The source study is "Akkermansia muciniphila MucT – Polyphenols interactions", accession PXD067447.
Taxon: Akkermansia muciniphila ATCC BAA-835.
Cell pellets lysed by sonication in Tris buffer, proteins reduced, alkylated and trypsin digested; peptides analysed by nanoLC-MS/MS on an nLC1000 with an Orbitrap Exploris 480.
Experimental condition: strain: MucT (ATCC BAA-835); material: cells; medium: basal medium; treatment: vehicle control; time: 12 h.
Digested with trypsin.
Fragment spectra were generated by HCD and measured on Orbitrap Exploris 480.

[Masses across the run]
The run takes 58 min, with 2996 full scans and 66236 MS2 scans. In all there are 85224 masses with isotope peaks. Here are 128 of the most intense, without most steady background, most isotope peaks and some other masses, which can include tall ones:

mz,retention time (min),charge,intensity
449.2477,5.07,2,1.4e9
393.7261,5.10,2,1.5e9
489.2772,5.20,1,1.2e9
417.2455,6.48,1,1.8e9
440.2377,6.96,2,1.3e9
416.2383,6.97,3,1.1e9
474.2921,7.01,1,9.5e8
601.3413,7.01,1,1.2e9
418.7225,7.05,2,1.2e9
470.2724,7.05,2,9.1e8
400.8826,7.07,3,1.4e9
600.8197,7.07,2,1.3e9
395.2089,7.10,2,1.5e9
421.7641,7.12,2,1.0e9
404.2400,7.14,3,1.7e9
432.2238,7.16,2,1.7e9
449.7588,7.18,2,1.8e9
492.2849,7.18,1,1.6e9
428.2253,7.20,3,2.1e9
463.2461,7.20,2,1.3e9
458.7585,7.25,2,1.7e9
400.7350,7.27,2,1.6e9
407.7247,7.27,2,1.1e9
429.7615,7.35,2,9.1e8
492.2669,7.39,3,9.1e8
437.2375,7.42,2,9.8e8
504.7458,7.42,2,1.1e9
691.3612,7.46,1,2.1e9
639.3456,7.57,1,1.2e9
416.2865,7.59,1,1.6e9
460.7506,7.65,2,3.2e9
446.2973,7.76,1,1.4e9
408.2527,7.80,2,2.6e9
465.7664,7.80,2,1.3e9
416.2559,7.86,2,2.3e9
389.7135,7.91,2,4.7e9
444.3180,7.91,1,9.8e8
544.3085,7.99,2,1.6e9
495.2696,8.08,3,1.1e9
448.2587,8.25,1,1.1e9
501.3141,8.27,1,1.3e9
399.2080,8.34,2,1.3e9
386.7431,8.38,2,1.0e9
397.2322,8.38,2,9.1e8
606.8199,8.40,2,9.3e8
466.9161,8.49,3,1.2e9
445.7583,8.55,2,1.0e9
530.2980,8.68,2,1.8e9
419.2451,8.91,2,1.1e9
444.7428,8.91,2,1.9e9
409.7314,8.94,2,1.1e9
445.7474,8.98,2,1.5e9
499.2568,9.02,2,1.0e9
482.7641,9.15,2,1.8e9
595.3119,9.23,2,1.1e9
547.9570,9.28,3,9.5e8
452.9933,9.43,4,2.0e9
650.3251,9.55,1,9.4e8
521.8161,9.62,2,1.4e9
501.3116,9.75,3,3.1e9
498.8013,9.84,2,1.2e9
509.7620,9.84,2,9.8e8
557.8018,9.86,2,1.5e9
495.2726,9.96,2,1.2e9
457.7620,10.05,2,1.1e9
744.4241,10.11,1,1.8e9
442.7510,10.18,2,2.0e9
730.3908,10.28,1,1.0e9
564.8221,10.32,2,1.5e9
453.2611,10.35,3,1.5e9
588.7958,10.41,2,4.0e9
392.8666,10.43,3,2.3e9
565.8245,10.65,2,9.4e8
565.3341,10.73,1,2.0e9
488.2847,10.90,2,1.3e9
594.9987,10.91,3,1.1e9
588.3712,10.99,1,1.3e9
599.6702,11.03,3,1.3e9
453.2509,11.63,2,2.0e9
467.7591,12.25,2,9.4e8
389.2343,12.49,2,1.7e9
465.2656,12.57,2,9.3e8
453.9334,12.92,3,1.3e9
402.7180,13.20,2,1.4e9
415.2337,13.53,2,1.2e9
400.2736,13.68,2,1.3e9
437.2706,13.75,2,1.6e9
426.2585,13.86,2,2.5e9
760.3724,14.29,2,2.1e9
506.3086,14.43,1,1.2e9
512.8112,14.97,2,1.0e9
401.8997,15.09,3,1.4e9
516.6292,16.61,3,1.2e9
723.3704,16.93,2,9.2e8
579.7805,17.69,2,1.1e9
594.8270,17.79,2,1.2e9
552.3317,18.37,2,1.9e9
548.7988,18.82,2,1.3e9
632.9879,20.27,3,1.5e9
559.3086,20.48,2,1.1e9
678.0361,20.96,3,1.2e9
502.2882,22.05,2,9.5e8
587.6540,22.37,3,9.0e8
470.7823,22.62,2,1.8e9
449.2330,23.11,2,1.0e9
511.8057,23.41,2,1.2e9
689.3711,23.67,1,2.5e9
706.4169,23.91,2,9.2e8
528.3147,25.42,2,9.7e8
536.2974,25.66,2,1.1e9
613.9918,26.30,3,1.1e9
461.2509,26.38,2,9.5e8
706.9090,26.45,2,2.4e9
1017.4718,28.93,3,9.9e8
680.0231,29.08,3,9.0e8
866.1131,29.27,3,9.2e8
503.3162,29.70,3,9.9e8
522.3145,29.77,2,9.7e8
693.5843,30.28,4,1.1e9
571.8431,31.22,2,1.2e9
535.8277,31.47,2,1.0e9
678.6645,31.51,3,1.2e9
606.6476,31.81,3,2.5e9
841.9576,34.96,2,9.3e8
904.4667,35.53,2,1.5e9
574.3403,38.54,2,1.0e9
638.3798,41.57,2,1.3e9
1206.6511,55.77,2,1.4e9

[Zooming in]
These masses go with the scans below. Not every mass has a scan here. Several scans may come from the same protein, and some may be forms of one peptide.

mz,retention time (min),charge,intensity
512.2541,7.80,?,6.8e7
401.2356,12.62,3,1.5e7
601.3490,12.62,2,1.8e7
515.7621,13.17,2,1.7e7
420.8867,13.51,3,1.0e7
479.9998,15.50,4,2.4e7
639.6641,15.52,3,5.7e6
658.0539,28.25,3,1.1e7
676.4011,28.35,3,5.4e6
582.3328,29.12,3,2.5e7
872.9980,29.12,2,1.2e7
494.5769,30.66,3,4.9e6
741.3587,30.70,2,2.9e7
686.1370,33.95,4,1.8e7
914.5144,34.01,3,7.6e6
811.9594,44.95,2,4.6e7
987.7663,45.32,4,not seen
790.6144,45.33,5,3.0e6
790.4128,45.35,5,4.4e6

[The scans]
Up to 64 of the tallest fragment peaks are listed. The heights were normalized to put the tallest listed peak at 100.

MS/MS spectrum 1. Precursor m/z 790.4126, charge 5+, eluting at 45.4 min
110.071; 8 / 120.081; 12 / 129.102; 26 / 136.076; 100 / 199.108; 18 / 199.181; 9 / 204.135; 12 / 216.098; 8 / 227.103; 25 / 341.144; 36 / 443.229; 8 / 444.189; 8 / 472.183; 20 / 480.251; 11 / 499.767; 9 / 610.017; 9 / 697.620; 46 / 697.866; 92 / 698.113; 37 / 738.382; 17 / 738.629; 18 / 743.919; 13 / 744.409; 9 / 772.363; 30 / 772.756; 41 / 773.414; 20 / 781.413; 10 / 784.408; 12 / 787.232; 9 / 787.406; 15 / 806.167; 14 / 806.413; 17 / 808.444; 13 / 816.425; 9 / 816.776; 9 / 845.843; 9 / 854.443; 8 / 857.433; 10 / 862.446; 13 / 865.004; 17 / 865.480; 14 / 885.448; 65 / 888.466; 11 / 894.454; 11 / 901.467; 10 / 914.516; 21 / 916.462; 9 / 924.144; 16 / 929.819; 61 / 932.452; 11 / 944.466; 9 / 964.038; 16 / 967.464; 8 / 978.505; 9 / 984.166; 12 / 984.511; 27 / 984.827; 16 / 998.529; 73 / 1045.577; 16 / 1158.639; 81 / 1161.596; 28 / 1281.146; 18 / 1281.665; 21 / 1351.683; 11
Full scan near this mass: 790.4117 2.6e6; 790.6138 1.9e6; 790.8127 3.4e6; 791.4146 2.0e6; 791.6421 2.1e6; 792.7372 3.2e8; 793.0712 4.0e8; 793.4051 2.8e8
Candidate: GLTHAYELLYPENMPEYVVIELKNGERPLVFEGK
Match probability: 90%
Source protein: 2-alkenal reductase (Amuc_0669, B2UPX1)
Annotation:
204.135,y2
743.919,y13^2
808.444,y14^2
914.516,y16^2
610.017,y16^3
964.038,y17^2
1045.577,y18^2
1158.639,y20^2
772.756,y20^3
816.425,y21^3
854.443,y22^3
929.819,y24^3
984.166,y25^3
480.251,b5
772.363,b7
885.448,b8
443.229,b8^2
998.529,b9
499.767,b9^2
1161.596,b10
129.102,y1-H2O
199.108,internal PE-CO
227.103,internal PE
341.144,internal PEN
472.183,internal PENM
110.071,imm. H
120.081,imm. F
136.076,imm. Y

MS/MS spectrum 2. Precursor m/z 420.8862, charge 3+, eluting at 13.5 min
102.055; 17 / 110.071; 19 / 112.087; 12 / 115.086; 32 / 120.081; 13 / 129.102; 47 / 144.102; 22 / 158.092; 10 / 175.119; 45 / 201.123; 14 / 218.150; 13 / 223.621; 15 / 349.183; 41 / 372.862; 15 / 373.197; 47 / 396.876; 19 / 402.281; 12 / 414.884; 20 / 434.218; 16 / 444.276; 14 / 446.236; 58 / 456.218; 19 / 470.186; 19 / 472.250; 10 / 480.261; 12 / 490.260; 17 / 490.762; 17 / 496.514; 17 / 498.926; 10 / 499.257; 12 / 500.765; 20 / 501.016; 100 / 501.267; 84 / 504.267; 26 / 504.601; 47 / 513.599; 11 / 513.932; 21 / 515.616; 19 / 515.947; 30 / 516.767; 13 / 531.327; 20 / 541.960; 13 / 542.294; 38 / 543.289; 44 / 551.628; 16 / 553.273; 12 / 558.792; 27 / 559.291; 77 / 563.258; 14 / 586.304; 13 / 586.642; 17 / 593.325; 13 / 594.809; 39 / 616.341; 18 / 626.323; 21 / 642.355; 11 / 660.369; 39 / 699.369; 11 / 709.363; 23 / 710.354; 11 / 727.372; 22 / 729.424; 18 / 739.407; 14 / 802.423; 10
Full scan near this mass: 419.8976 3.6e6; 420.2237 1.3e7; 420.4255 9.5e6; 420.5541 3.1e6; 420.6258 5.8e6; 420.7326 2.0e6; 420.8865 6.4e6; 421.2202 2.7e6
Candidate: VEMVMKPSPSR
Match probability: 85%
Source protein: 2-alkenal reductase (Amuc_0669, B2UPX1)
Annotation:
175.119,y1
446.236,y4
223.621,y4^2
543.289,y5
802.423,y7
516.767,y9^2
158.092,y1-NH3
201.123,a2
414.884,prec-H2O^3
102.055,imm. E
112.087,imm. R-NH3

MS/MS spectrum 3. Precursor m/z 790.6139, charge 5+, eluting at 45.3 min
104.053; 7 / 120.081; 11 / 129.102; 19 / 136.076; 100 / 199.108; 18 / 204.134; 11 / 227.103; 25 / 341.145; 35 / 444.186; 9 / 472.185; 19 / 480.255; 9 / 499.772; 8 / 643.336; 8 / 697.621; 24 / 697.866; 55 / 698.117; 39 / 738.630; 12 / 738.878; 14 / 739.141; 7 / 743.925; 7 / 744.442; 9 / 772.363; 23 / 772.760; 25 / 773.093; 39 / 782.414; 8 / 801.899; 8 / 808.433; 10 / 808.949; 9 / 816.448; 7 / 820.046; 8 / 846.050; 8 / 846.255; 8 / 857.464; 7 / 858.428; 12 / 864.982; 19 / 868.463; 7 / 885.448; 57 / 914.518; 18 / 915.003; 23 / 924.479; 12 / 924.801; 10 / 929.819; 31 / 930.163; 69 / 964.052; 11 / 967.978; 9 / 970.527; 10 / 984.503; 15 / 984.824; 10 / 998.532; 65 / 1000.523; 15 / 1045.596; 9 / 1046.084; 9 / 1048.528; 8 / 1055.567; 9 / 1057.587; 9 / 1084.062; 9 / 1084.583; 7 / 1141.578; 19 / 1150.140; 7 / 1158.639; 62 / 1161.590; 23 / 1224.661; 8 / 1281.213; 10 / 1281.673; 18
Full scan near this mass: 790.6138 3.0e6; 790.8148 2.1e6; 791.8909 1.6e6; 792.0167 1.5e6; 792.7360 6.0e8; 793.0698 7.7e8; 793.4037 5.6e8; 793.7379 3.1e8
Candidate: GLTHAYELLYPENMPEYVVIELKNGERPLVFEGK at M+1
Match probability: 70%
Could also be: GLTHAYELLYPEN(deam)MPEYVVIELKNGERPLVFEGK, probability 20%
Source protein: 2-alkenal reductase (Amuc_0669, B2UPX1)
Annotation, assuming the first:
204.134,y2
743.925,y13^2
808.433,y14^2
864.982,y15^2
914.518,y16^2
964.052,y17^2
1045.596,y18^2
1158.639,y20^2
772.760,y20^3
816.448,y21^3
929.819,y24^3
480.255,b5
772.363,b7
885.448,b8
998.532,b9
499.772,b9^2
1161.590,b10
129.102,y1-H2O
1057.587,y9-NH3
1150.140,y20-NH3^2
199.108,internal PE-CO
227.103,internal PE
341.145,internal PEN
472.185,internal PENM
104.053,imm. M
120.081,imm. F
136.076,imm. Y
773.093,y20^3+i

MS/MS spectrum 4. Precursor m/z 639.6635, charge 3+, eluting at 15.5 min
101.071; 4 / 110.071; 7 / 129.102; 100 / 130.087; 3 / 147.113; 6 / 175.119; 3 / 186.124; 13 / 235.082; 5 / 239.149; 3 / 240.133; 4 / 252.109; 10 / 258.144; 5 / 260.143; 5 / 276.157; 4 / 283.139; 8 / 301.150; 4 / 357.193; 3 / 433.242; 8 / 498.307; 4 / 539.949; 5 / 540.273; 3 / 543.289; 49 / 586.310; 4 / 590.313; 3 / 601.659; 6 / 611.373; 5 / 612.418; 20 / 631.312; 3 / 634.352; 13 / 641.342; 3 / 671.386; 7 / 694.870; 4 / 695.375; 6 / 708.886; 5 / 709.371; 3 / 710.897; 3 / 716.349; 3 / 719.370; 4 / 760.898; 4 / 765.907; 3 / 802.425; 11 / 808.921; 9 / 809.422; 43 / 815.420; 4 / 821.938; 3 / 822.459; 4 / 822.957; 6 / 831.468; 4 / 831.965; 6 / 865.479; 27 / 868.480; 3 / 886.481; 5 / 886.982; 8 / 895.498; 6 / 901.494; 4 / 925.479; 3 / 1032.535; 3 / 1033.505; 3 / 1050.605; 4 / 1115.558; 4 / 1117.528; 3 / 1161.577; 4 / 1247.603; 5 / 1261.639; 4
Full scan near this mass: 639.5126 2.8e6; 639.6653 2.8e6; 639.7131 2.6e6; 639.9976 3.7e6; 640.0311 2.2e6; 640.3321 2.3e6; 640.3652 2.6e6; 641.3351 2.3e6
Relative to scan 2, this peptide measures about 656.33 Da heavier. Shared peaks include that scan's y1, y5 and y7.
Candidate: DGKPMKVEMVMKPSPSR
Match probability: 99%
Source protein: 2-alkenal reductase (Amuc_0669, B2UPX1)
Annotation:
175.119,y1
543.289,y5
671.386,y6
802.425,y7
901.494,y8
1032.535,y9
1161.577,y10
694.870,y12^2
808.921,y14^2
301.150,b3
1115.558,b10
283.139,b3-H2O
716.349,internal PMKVEM
695.375,y12^2+i

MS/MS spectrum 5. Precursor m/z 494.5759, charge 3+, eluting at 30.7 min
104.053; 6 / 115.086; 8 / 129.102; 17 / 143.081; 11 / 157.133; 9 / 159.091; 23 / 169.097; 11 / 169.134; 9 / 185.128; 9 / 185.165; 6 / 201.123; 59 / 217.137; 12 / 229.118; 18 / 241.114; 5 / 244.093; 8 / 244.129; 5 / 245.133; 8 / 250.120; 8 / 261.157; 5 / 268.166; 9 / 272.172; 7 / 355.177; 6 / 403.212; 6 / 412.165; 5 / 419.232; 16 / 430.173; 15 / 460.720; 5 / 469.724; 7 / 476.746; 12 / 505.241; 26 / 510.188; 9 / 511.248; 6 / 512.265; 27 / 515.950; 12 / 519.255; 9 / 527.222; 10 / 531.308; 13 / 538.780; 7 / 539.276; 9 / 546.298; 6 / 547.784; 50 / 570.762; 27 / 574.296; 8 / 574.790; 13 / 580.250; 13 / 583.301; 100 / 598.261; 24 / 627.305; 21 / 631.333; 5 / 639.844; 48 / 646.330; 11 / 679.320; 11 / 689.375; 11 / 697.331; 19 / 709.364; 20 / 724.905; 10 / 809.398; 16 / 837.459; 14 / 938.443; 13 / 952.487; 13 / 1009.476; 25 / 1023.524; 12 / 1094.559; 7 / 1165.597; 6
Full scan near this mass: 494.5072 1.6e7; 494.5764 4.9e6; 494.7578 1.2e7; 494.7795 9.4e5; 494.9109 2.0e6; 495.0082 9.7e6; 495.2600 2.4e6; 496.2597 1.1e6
Candidate: DLLMAEYDKMPR
Match probability: 99%
Source protein: 2-alkenal reductase (Amuc_0669, B2UPX1)
Annotation:
272.172,y2
403.212,y3
531.308,y4
646.330,y5
809.398,y6
938.443,y7
469.724,y7^2
1009.476,y8
505.241,y8^2
570.762,y9^2
627.305,y10^2
229.118,b2
460.720,y7-H2O^2
201.123,a2
104.053,imm. M
Further peaks fit a co-eluting peptide: QDWPAVIAAADKYRENK (4+), giving b2 244.093, y2 261.157, b3 430.173, b4 527.222, y4 546.298, b5 598.261, b6 697.331, y5 709.364, y6 837.459, b9 952.487, b10 1023.524, y9 1094.559, y10 1165.597

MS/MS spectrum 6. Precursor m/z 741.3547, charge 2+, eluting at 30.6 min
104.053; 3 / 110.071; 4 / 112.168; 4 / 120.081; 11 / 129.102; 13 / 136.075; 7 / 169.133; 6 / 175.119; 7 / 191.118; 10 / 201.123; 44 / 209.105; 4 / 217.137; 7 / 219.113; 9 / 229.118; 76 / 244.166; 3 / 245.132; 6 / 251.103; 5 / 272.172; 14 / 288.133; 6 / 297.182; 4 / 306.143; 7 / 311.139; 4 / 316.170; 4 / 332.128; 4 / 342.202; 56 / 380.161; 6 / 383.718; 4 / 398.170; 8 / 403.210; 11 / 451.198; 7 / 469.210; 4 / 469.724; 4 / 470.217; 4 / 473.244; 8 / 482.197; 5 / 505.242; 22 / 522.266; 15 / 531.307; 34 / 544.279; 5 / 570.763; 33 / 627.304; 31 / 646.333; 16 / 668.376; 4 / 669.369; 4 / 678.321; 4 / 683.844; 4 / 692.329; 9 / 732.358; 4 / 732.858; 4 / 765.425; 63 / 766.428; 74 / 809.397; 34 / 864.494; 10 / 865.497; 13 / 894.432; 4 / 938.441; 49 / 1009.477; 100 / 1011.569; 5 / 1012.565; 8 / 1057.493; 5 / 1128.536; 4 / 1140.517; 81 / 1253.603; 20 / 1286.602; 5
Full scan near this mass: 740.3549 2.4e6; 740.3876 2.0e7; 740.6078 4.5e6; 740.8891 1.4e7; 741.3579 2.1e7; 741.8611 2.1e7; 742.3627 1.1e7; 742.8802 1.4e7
Same neutral mass as scan 5, at another charge and at about the same time. Recurring here: scan 5's y5, y6, y7, y7^2, y8, y8^2, y9^2 and y10^2.
Candidate: DLLMAEYDKMPR
Match probability: 90%
Source protein: 2-alkenal reductase (Amuc_0669, B2UPX1)
Annotation:
175.119,y1
272.172,y2
403.210,y3
531.307,y4
646.333,y5
809.397,y6
938.441,y7
469.724,y7^2
1009.477,y8
505.242,y8^2
1140.517,y9
570.763,y9^2
1253.603,y10
627.304,y10^2
683.844,y11^2
229.118,b2
342.202,b3
473.244,b4
544.279,b5
201.123,a2
732.358,prec-H2O^2
217.137,internal LM-CO
245.132,internal LM
316.170,internal LMA
332.128,internal MAE
104.053,imm. M
136.075,imm. Y
732.858,prec-H2O^2+i
Further peaks fit a co-eluting peptide: AFSYFVPPQAQPK (2+), giving b2 219.113, y2 244.166, b3 306.143, b4 469.210, y6 668.376, y7 765.425, y8 864.494, y9 1011.569

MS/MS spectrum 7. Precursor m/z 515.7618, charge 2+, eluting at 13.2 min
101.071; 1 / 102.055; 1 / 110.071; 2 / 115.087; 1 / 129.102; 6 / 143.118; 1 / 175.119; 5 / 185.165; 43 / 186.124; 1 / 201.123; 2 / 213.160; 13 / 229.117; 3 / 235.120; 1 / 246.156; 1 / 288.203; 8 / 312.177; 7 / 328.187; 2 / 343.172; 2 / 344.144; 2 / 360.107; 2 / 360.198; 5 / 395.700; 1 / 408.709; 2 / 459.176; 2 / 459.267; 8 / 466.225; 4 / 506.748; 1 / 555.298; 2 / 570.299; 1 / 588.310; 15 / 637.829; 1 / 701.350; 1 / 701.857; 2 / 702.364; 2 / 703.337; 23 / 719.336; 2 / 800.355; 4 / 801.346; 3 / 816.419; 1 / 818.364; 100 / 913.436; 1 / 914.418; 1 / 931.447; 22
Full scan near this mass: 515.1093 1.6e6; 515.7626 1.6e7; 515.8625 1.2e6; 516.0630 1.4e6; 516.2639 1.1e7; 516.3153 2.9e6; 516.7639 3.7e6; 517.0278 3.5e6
Candidate: VLDDEVNAR
Match probability: 99%
Source protein: 2-alkenal reductase (Amuc_0669, B2UPX1)
Annotation:
175.119,y1
246.156,y2
360.198,y3
459.267,y4
588.310,y5
703.337,y6
818.364,y7
931.447,y8
466.225,y8^2
213.160,b2
328.187,b3
343.172,y3-NH3
570.299,y5-H2O
800.355,y7-H2O
913.436,y8-H2O
914.418,y8-NH3
185.165,a2
201.123,internal LD-CO
229.117,internal LD
344.144,internal LDD
102.055,imm. E

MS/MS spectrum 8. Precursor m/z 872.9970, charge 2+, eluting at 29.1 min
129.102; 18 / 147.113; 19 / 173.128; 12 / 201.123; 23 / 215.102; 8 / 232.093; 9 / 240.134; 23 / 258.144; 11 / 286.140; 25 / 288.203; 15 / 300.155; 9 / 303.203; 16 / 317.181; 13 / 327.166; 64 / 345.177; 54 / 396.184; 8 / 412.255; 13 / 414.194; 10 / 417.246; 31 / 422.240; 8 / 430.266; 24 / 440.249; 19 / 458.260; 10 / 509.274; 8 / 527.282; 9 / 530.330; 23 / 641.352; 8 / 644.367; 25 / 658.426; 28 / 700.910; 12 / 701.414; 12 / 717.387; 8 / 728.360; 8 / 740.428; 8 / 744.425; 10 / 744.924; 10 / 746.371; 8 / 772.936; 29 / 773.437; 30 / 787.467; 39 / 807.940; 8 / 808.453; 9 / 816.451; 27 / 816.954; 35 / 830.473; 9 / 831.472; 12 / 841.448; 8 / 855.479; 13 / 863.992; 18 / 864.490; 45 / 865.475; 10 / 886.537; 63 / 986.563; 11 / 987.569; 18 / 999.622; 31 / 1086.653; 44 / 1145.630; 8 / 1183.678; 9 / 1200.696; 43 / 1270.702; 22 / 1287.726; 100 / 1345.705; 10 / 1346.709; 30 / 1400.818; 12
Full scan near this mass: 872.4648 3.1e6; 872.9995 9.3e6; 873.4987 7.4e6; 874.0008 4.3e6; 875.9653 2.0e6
Candidate: LSGSISNSIVEKINGVK
Match probability: 99%
Source protein: 2-alkenal reductase (Amuc_0669, B2UPX1)
Annotation:
147.113,y1
303.203,y3
417.246,y4
530.330,y5
658.426,y6
787.467,y7
886.537,y8
999.622,y9
1086.653,y10
1200.696,y11
1287.726,y12
644.367,y12^2
1400.818,y13
700.910,y13^2
744.425,y14^2
772.936,y15^2
816.451,y16^2
201.123,b2
258.144,b3
345.177,b4
458.260,b5
746.371,b8
129.102,y1-H2O
1183.678,y11-NH3
1270.702,y12-NH3
807.940,y16-NH3^2
240.134,b3-H2O
327.166,b4-H2O
440.249,b5-H2O
527.282,b6-H2O
728.360,b8-H2O
841.448,b9-H2O
173.128,a2
317.181,a4
430.266,a5
863.992,prec-H2O^2
232.093,internal SGS
701.414,y13^2+i
744.924,y14^2+i
773.437,y15^2+i
816.954,y16^2+i
Further peaks fit a co-eluting peptide: VDAIGGSSAGVIINSEVR (2+), giving b2 215.102, b3 286.140, y6 717.387, y7 830.473, y9 986.563, y14 1345.705

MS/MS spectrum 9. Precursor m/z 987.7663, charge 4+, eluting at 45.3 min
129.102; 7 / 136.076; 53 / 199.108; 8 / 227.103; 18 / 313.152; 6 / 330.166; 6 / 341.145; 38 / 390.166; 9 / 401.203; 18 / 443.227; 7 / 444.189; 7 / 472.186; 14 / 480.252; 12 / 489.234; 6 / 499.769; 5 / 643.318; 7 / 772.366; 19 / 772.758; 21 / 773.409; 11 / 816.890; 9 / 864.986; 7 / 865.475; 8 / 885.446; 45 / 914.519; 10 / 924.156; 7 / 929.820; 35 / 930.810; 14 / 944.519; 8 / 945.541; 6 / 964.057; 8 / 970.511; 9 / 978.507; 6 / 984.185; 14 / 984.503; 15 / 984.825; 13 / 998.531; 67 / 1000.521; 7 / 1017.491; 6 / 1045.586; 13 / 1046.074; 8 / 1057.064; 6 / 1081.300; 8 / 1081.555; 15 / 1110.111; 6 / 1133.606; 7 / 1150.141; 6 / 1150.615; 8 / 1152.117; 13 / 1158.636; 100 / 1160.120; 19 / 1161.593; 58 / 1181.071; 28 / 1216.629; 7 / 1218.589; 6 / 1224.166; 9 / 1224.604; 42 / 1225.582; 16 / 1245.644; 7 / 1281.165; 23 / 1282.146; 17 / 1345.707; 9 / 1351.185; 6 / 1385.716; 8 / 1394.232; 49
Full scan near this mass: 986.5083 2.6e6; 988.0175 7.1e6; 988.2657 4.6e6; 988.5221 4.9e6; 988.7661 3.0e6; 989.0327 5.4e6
The same neutral mass as scan 1, at another charge and at about the same time. The peaks in common include scan 1's b10, y16^2, y17^2, y18^2, y20^2, y20^3, y24^3 and y25^3.
Candidate: GLTHAYELLYPENMPEYVVIELKNGERPLVFEGK
Match probability: 99%
Source protein: 2-alkenal reductase (Amuc_0669, B2UPX1)
Annotation:
945.541,y8
1245.644,y11
864.986,y15^2
914.519,y16^2
964.057,y17^2
1045.586,y18^2
1110.111,y19^2
1158.636,y20^2
772.758,y20^3
1224.166,y21^2
1281.165,y22^2
1345.707,y23^2
1394.232,y24^2
929.820,y24^3
984.185,y25^3
480.252,b5
643.318,b6
772.366,b7
885.446,b8
443.227,b8^2
998.531,b9
499.769,b9^2
1161.593,b10
816.890,b14^2
129.102,y1-H2O
1385.716,y24-NH3^2
1133.606,a10
199.108,internal PE-CO
227.103,internal PE
341.145,internal PEN
390.166,internal YPE
472.186,internal PENM
489.234,internal PEYV
136.076,imm. Y

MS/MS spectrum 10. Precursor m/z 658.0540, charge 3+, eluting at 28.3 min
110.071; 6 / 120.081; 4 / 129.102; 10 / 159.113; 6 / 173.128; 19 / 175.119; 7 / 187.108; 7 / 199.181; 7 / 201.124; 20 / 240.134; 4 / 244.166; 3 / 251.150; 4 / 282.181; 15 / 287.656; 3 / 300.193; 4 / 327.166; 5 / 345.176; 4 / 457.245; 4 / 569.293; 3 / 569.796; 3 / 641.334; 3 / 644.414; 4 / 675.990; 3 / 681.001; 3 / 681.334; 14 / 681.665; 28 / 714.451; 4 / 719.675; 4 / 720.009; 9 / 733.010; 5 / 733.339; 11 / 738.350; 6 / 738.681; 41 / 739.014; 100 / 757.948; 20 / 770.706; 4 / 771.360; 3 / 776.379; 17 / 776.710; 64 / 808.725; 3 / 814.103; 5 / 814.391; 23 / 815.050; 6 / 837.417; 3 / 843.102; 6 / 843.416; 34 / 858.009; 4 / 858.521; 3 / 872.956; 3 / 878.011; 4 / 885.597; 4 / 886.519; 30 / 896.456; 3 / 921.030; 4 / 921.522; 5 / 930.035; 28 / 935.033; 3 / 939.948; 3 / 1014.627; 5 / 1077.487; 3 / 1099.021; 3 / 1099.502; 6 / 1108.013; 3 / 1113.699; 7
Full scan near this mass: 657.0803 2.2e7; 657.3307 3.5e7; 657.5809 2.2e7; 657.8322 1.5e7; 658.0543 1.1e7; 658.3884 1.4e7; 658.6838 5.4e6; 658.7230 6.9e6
Relative to scan 8, the neutral mass is about 227.16 Da heavier. The peaks in common include that scan's b2 and b4. Moved by the same mass, divided by the ion's charge: scan 8's y4 to 644.414 (y6 here), y6 to 885.597 (y8 here), y7 to 1014.627 (y9 here), y8 to 1113.699 (y10 here), y12^2 to 757.948 (y14^2 here).
Candidate: LSGSISNSIVEKINGVKVK
Match probability: 99%
Source protein: 2-alkenal reductase (Amuc_0669, B2UPX1)
Annotation:
644.414,y6
885.597,y8
1014.627,y9
1113.699,y10
757.948,y14^2
858.009,y16^2
886.519,y17^2
930.035,y18^2
201.124,b2
345.176,b4
129.102,y1-H2O
878.011,y17-NH3^2
921.030,y18-H2O^2
921.522,y18-NH3^2
240.134,b3-H2O
327.166,b4-H2O
173.128,a2
282.181,internal SIV-H2O
300.193,internal SIV

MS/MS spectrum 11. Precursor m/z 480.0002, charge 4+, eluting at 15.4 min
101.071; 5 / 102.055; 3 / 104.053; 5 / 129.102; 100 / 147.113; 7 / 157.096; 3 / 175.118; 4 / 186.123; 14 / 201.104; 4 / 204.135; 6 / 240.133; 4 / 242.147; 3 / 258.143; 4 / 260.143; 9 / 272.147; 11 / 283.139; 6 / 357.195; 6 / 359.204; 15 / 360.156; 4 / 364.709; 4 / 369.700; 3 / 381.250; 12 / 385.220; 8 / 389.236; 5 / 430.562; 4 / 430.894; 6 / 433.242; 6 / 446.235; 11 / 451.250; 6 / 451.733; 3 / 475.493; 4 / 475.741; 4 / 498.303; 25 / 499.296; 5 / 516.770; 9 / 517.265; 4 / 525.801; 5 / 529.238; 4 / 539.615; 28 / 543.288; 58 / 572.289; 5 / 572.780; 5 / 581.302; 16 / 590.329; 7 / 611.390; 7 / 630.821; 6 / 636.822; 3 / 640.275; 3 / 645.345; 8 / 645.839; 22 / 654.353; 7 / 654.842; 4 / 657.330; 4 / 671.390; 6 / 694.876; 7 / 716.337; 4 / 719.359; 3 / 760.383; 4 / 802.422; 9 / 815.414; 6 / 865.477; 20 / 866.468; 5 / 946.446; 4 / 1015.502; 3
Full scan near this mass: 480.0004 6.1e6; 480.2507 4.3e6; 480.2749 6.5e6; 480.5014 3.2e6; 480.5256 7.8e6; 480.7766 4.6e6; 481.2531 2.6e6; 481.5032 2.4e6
The same neutral mass as scan 4, at another charge and at about the same time. The peaks in common include scan 4's y1, y5, y6, y7 and y12^2.
Candidate: DGKPMKVEMVMKPSPSR
Match probability: 99%
Source protein: 2-alkenal reductase (Amuc_0669, B2UPX1)
Annotation:
175.118,y1
359.204,y3
446.235,y4
543.288,y5
272.147,y5^2
671.390,y6
802.422,y7
451.250,y8^2
516.770,y9^2
581.302,y10^2
630.821,y11^2
694.876,y12^2
760.383,y13^2
539.615,y14^3
529.238,b5
657.330,b6
654.353,y6-NH3
1015.502,y9-NH3
572.289,y10-H2O^2
572.780,y10-NH3^2
283.139,b3-H2O
369.700,b7-H2O^2
475.493,prec-H2O^4
475.741,prec-NH3^4
186.123,internal GK
260.143,internal MK
357.195,internal KPM
360.156,internal VEM
102.055,imm. E
104.053,imm. M

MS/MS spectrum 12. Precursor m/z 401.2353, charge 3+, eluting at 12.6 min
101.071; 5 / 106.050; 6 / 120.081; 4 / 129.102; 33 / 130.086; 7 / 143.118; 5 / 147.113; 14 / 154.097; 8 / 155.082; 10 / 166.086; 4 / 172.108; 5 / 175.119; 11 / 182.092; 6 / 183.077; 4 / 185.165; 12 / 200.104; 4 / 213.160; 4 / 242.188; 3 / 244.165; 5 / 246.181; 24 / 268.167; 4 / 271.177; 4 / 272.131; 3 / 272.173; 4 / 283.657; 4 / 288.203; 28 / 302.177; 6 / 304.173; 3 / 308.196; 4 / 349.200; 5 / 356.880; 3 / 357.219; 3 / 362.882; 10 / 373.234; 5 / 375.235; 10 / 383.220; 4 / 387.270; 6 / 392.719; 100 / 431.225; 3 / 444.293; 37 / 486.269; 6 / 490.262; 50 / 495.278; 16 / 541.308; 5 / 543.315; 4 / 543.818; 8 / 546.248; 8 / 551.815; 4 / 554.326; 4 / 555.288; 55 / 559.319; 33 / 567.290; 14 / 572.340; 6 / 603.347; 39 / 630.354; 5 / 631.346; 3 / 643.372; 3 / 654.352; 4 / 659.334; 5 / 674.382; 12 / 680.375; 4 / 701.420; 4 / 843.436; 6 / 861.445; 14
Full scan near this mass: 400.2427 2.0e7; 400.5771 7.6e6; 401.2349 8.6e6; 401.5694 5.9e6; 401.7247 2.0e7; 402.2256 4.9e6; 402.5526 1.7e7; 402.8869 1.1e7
Candidate: VLKGSSADGVLR
Match probability: 99%
Source protein: 2-alkenal reductase (Amuc_0669, B2UPX1)
Annotation:
175.119,y1
288.203,y2
387.270,y3
444.293,y4
559.319,y5
630.354,y6
861.445,y9
431.225,y9^2
495.278,y10^2
551.815,y11^2
213.160,b2
572.340,b6
643.372,b7
271.177,y2-NH3
541.308,y5-H2O
843.436,y9-H2O
486.269,y10-H2O^2
554.326,b6-H2O
185.165,a2
Further peaks fit a co-eluting peptide: QAIDRLS (2+), giving y1 106.050, b2 200.104, y3 375.235, y4 490.262, y5 603.347, y6 674.382

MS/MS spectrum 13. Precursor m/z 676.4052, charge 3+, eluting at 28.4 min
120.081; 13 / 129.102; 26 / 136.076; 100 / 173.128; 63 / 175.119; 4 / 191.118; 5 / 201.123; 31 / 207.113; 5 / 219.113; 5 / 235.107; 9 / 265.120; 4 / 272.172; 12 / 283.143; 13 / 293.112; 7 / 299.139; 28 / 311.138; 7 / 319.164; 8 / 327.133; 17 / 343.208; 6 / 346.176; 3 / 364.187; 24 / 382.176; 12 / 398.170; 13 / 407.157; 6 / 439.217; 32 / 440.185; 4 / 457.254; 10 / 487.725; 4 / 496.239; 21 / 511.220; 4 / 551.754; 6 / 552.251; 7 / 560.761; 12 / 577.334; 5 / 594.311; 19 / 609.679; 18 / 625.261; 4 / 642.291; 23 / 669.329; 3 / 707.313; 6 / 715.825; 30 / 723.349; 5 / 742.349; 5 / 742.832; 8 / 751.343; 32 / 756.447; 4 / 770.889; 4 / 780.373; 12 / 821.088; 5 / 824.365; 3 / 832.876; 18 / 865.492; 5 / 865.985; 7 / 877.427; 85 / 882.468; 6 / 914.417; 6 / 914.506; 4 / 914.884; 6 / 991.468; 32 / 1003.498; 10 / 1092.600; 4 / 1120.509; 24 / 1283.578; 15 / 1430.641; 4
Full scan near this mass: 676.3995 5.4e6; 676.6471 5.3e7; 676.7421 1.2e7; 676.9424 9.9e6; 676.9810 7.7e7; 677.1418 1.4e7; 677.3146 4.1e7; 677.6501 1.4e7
Candidate: unidentified
Some peaks fit a peptide that may have been co-isolated: SLYYAFYENPGEHNAPR (3+), giving y1 175.119, b2 201.123, y2 272.172, y3 343.208, b3 364.187, y4 457.254, y5 594.311, y6 723.349, y7 780.373, y8 877.427, y9 991.468, y10 1120.509, y11 1283.578, y12 1430.641

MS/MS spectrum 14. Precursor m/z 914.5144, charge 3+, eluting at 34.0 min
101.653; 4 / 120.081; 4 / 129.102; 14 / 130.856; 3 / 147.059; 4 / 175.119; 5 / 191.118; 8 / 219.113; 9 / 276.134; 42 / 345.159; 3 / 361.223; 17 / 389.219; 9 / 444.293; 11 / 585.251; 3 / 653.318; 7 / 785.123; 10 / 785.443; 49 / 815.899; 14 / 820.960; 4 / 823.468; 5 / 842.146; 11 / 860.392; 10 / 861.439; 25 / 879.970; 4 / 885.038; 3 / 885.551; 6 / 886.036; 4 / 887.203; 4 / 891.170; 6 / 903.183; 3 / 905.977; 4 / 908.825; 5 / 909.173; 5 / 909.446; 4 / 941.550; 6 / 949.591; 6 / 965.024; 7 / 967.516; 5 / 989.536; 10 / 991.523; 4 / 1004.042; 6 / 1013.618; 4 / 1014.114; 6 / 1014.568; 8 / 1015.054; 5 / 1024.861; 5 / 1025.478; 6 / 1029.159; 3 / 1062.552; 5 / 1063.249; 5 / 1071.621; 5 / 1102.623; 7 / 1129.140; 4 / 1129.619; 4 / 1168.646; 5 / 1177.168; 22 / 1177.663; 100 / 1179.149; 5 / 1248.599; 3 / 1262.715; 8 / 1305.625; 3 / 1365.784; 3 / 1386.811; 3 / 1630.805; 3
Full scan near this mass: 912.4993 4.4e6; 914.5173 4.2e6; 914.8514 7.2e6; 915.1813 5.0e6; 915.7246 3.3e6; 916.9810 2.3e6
Against scan 12, the neutral mass is about 1539.84 Da heavier. Shared peaks include that scan's y1, y4 and y9.
Candidate: AFGLPDDEKGVLIGKVLKGSSADGVLR
Match probability: 90%
Source protein: 2-alkenal reductase (Amuc_0669, B2UPX1)
Annotation:
175.119,y1
444.293,y4
861.439,y9
989.536,y10
1102.623,y11
1386.811,y14
885.038,y18^2
1177.168,y23^2
219.113,b2
276.134,b3
389.219,b4
1168.646,y23-NH3^2
191.118,a2
361.223,a4
585.251,internal PDDEK
120.081,imm. F

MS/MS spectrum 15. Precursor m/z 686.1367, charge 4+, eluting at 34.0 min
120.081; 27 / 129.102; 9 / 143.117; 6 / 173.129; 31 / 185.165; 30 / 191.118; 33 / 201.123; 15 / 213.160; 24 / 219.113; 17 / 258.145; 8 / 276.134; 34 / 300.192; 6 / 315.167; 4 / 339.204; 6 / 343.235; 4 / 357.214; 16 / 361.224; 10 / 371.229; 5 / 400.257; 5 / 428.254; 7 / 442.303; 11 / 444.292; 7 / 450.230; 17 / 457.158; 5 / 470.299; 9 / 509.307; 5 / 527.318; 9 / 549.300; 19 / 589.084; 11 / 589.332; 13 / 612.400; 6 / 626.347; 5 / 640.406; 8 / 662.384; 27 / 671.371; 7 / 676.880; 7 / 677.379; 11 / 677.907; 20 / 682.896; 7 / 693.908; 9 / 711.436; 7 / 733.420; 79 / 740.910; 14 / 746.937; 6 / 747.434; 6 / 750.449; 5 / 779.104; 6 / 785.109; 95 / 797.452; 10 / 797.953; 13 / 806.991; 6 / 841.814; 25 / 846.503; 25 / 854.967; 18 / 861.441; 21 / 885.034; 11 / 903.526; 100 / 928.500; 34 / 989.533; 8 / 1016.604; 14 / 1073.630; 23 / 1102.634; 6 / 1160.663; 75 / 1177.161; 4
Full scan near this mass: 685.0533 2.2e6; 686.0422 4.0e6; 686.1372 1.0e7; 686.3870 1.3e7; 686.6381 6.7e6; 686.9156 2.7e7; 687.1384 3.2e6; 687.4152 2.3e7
The same neutral mass as scan 14, at another charge and at about the same time. Recurring here: that scan's b2, b3, y4, y9, y10, y11, y18^2 and y23^2.
Candidate: AFGLPDDEKGVLIGKVLKGSSADGVLR
Match probability: 90%
Source protein: 2-alkenal reductase (Amuc_0669, B2UPX1)
Annotation:
444.292,y4
861.441,y9
989.533,y10
1102.634,y11
693.908,y14^2
750.449,y15^2
806.991,y16^2
885.034,y18^2
1177.161,y23^2
785.109,y23^3
841.814,y25^3
219.113,b2
276.134,b3
191.118,a2
315.167,internal EKG
457.158,internal PDDE
120.081,imm. F
Further peaks fit a co-eluting peptide: VLSGLGIAIVSTSR (2+), giving b2 213.160, b3 300.192, b4 357.214, y4 450.230, b5 470.299, b6 527.318, y5 549.300, b7 640.406, y6 662.384, b8 711.436, y7 733.420, y8 846.503, y9 903.526, y10 1016.604, y11 1073.630, y12 1160.663

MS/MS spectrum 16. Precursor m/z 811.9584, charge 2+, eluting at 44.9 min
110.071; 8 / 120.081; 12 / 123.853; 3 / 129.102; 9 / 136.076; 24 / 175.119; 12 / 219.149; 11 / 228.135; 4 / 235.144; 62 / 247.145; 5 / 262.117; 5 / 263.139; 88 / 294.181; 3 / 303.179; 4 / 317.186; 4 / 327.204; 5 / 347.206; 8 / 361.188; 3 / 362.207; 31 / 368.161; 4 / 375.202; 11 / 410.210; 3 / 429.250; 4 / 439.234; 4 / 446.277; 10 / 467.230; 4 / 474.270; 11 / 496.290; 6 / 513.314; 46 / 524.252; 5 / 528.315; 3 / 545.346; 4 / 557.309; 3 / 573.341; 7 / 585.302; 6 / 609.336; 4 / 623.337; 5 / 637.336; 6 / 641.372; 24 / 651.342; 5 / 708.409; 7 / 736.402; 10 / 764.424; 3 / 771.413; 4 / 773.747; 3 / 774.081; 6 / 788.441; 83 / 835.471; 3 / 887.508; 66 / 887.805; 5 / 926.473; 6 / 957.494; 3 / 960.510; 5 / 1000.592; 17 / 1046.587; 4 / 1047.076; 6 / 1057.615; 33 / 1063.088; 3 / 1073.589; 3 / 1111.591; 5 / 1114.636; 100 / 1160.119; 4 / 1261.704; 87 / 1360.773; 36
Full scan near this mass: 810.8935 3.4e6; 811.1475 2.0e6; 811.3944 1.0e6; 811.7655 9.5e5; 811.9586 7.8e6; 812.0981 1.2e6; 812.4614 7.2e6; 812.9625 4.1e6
Candidate: YVVFGGLVFQPIQR
Match probability: 99%
Source protein: 2-alkenal reductase (Amuc_0669, B2UPX1)
Annotation:
175.119,y1
303.179,y2
513.314,y4
641.372,y5
788.441,y6
887.508,y7
1000.592,y8
1057.615,y9
1114.636,y10
1261.704,y11
1360.773,y12
263.139,b2
362.207,b3
736.402,b7
835.471,b8
496.290,y4-NH3
771.413,y6-NH3
235.144,a2
708.409,a7
219.149,internal VF-CO
228.135,internal GGL
247.145,internal VF
262.117,internal FGG
327.204,internal GGLV
361.188,internal VFGG
375.202,internal VFQ
120.081,imm. F
136.076,imm. Y

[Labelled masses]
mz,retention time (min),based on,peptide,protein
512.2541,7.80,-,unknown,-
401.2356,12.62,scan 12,VLKGSSADGVLR,2-alkenal reductase (B2UPX1)
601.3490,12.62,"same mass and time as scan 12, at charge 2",VLKGSSADGVLR,2-alkenal reductase (B2UPX1)
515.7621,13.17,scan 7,VLDDEVNAR,2-alkenal reductase (B2UPX1)
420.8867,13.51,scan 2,VEMVMKPSPSR,2-alkenal reductase (B2UPX1)
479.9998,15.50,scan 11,DGKPMKVEMVMKPSPSR,2-alkenal reductase (B2UPX1)
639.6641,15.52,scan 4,DGKPMKVEMVMKPSPSR,2-alkenal reductase (B2UPX1)
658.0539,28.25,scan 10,LSGSISNSIVEKINGVKVK,2-alkenal reductase (B2UPX1)
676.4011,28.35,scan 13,unknown,-
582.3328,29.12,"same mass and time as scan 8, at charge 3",LSGSISNSIVEKINGVK,2-alkenal reductase (B2UPX1)
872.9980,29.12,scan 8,LSGSISNSIVEKINGVK,2-alkenal reductase (B2UPX1)
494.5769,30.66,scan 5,DLLMAEYDKMPR,2-alkenal reductase (B2UPX1)
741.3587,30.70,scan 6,DLLMAEYDKMPR,2-alkenal reductase (B2UPX1)
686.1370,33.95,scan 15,AFGLPDDEKGVLIGKVLKGSSADGVLR,2-alkenal reductase (B2UPX1)
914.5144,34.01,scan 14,AFGLPDDEKGVLIGKVLKGSSADGVLR,2-alkenal reductase (B2UPX1)
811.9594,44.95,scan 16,YVVFGGLVFQPIQR,2-alkenal reductase (B2UPX1)
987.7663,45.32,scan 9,GLTHAYELLYPENMPEYVVIELKNGERPLVFEGK,2-alkenal reductase (B2UPX1)
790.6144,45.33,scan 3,GLTHAYELLYPENMPEYVVIELKNGERPLVFEGK at M+1 (uncertain),2-alkenal reductase (B2UPX1)
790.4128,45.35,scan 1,GLTHAYELLYPENMPEYVVIELKNGERPLVFEGK,2-alkenal reductase (B2UPX1)

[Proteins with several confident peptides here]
- Scans 1, 2, 3, 4, 5, 6, 7, 8, 9, 10, 11, 12, 14, 15 and 16: 10 peptides of 2-alkenal reductase (Amuc_0669, B2UPX1). These scans cover residues 271-297, 345-387 and 425-486 of its 524 residues.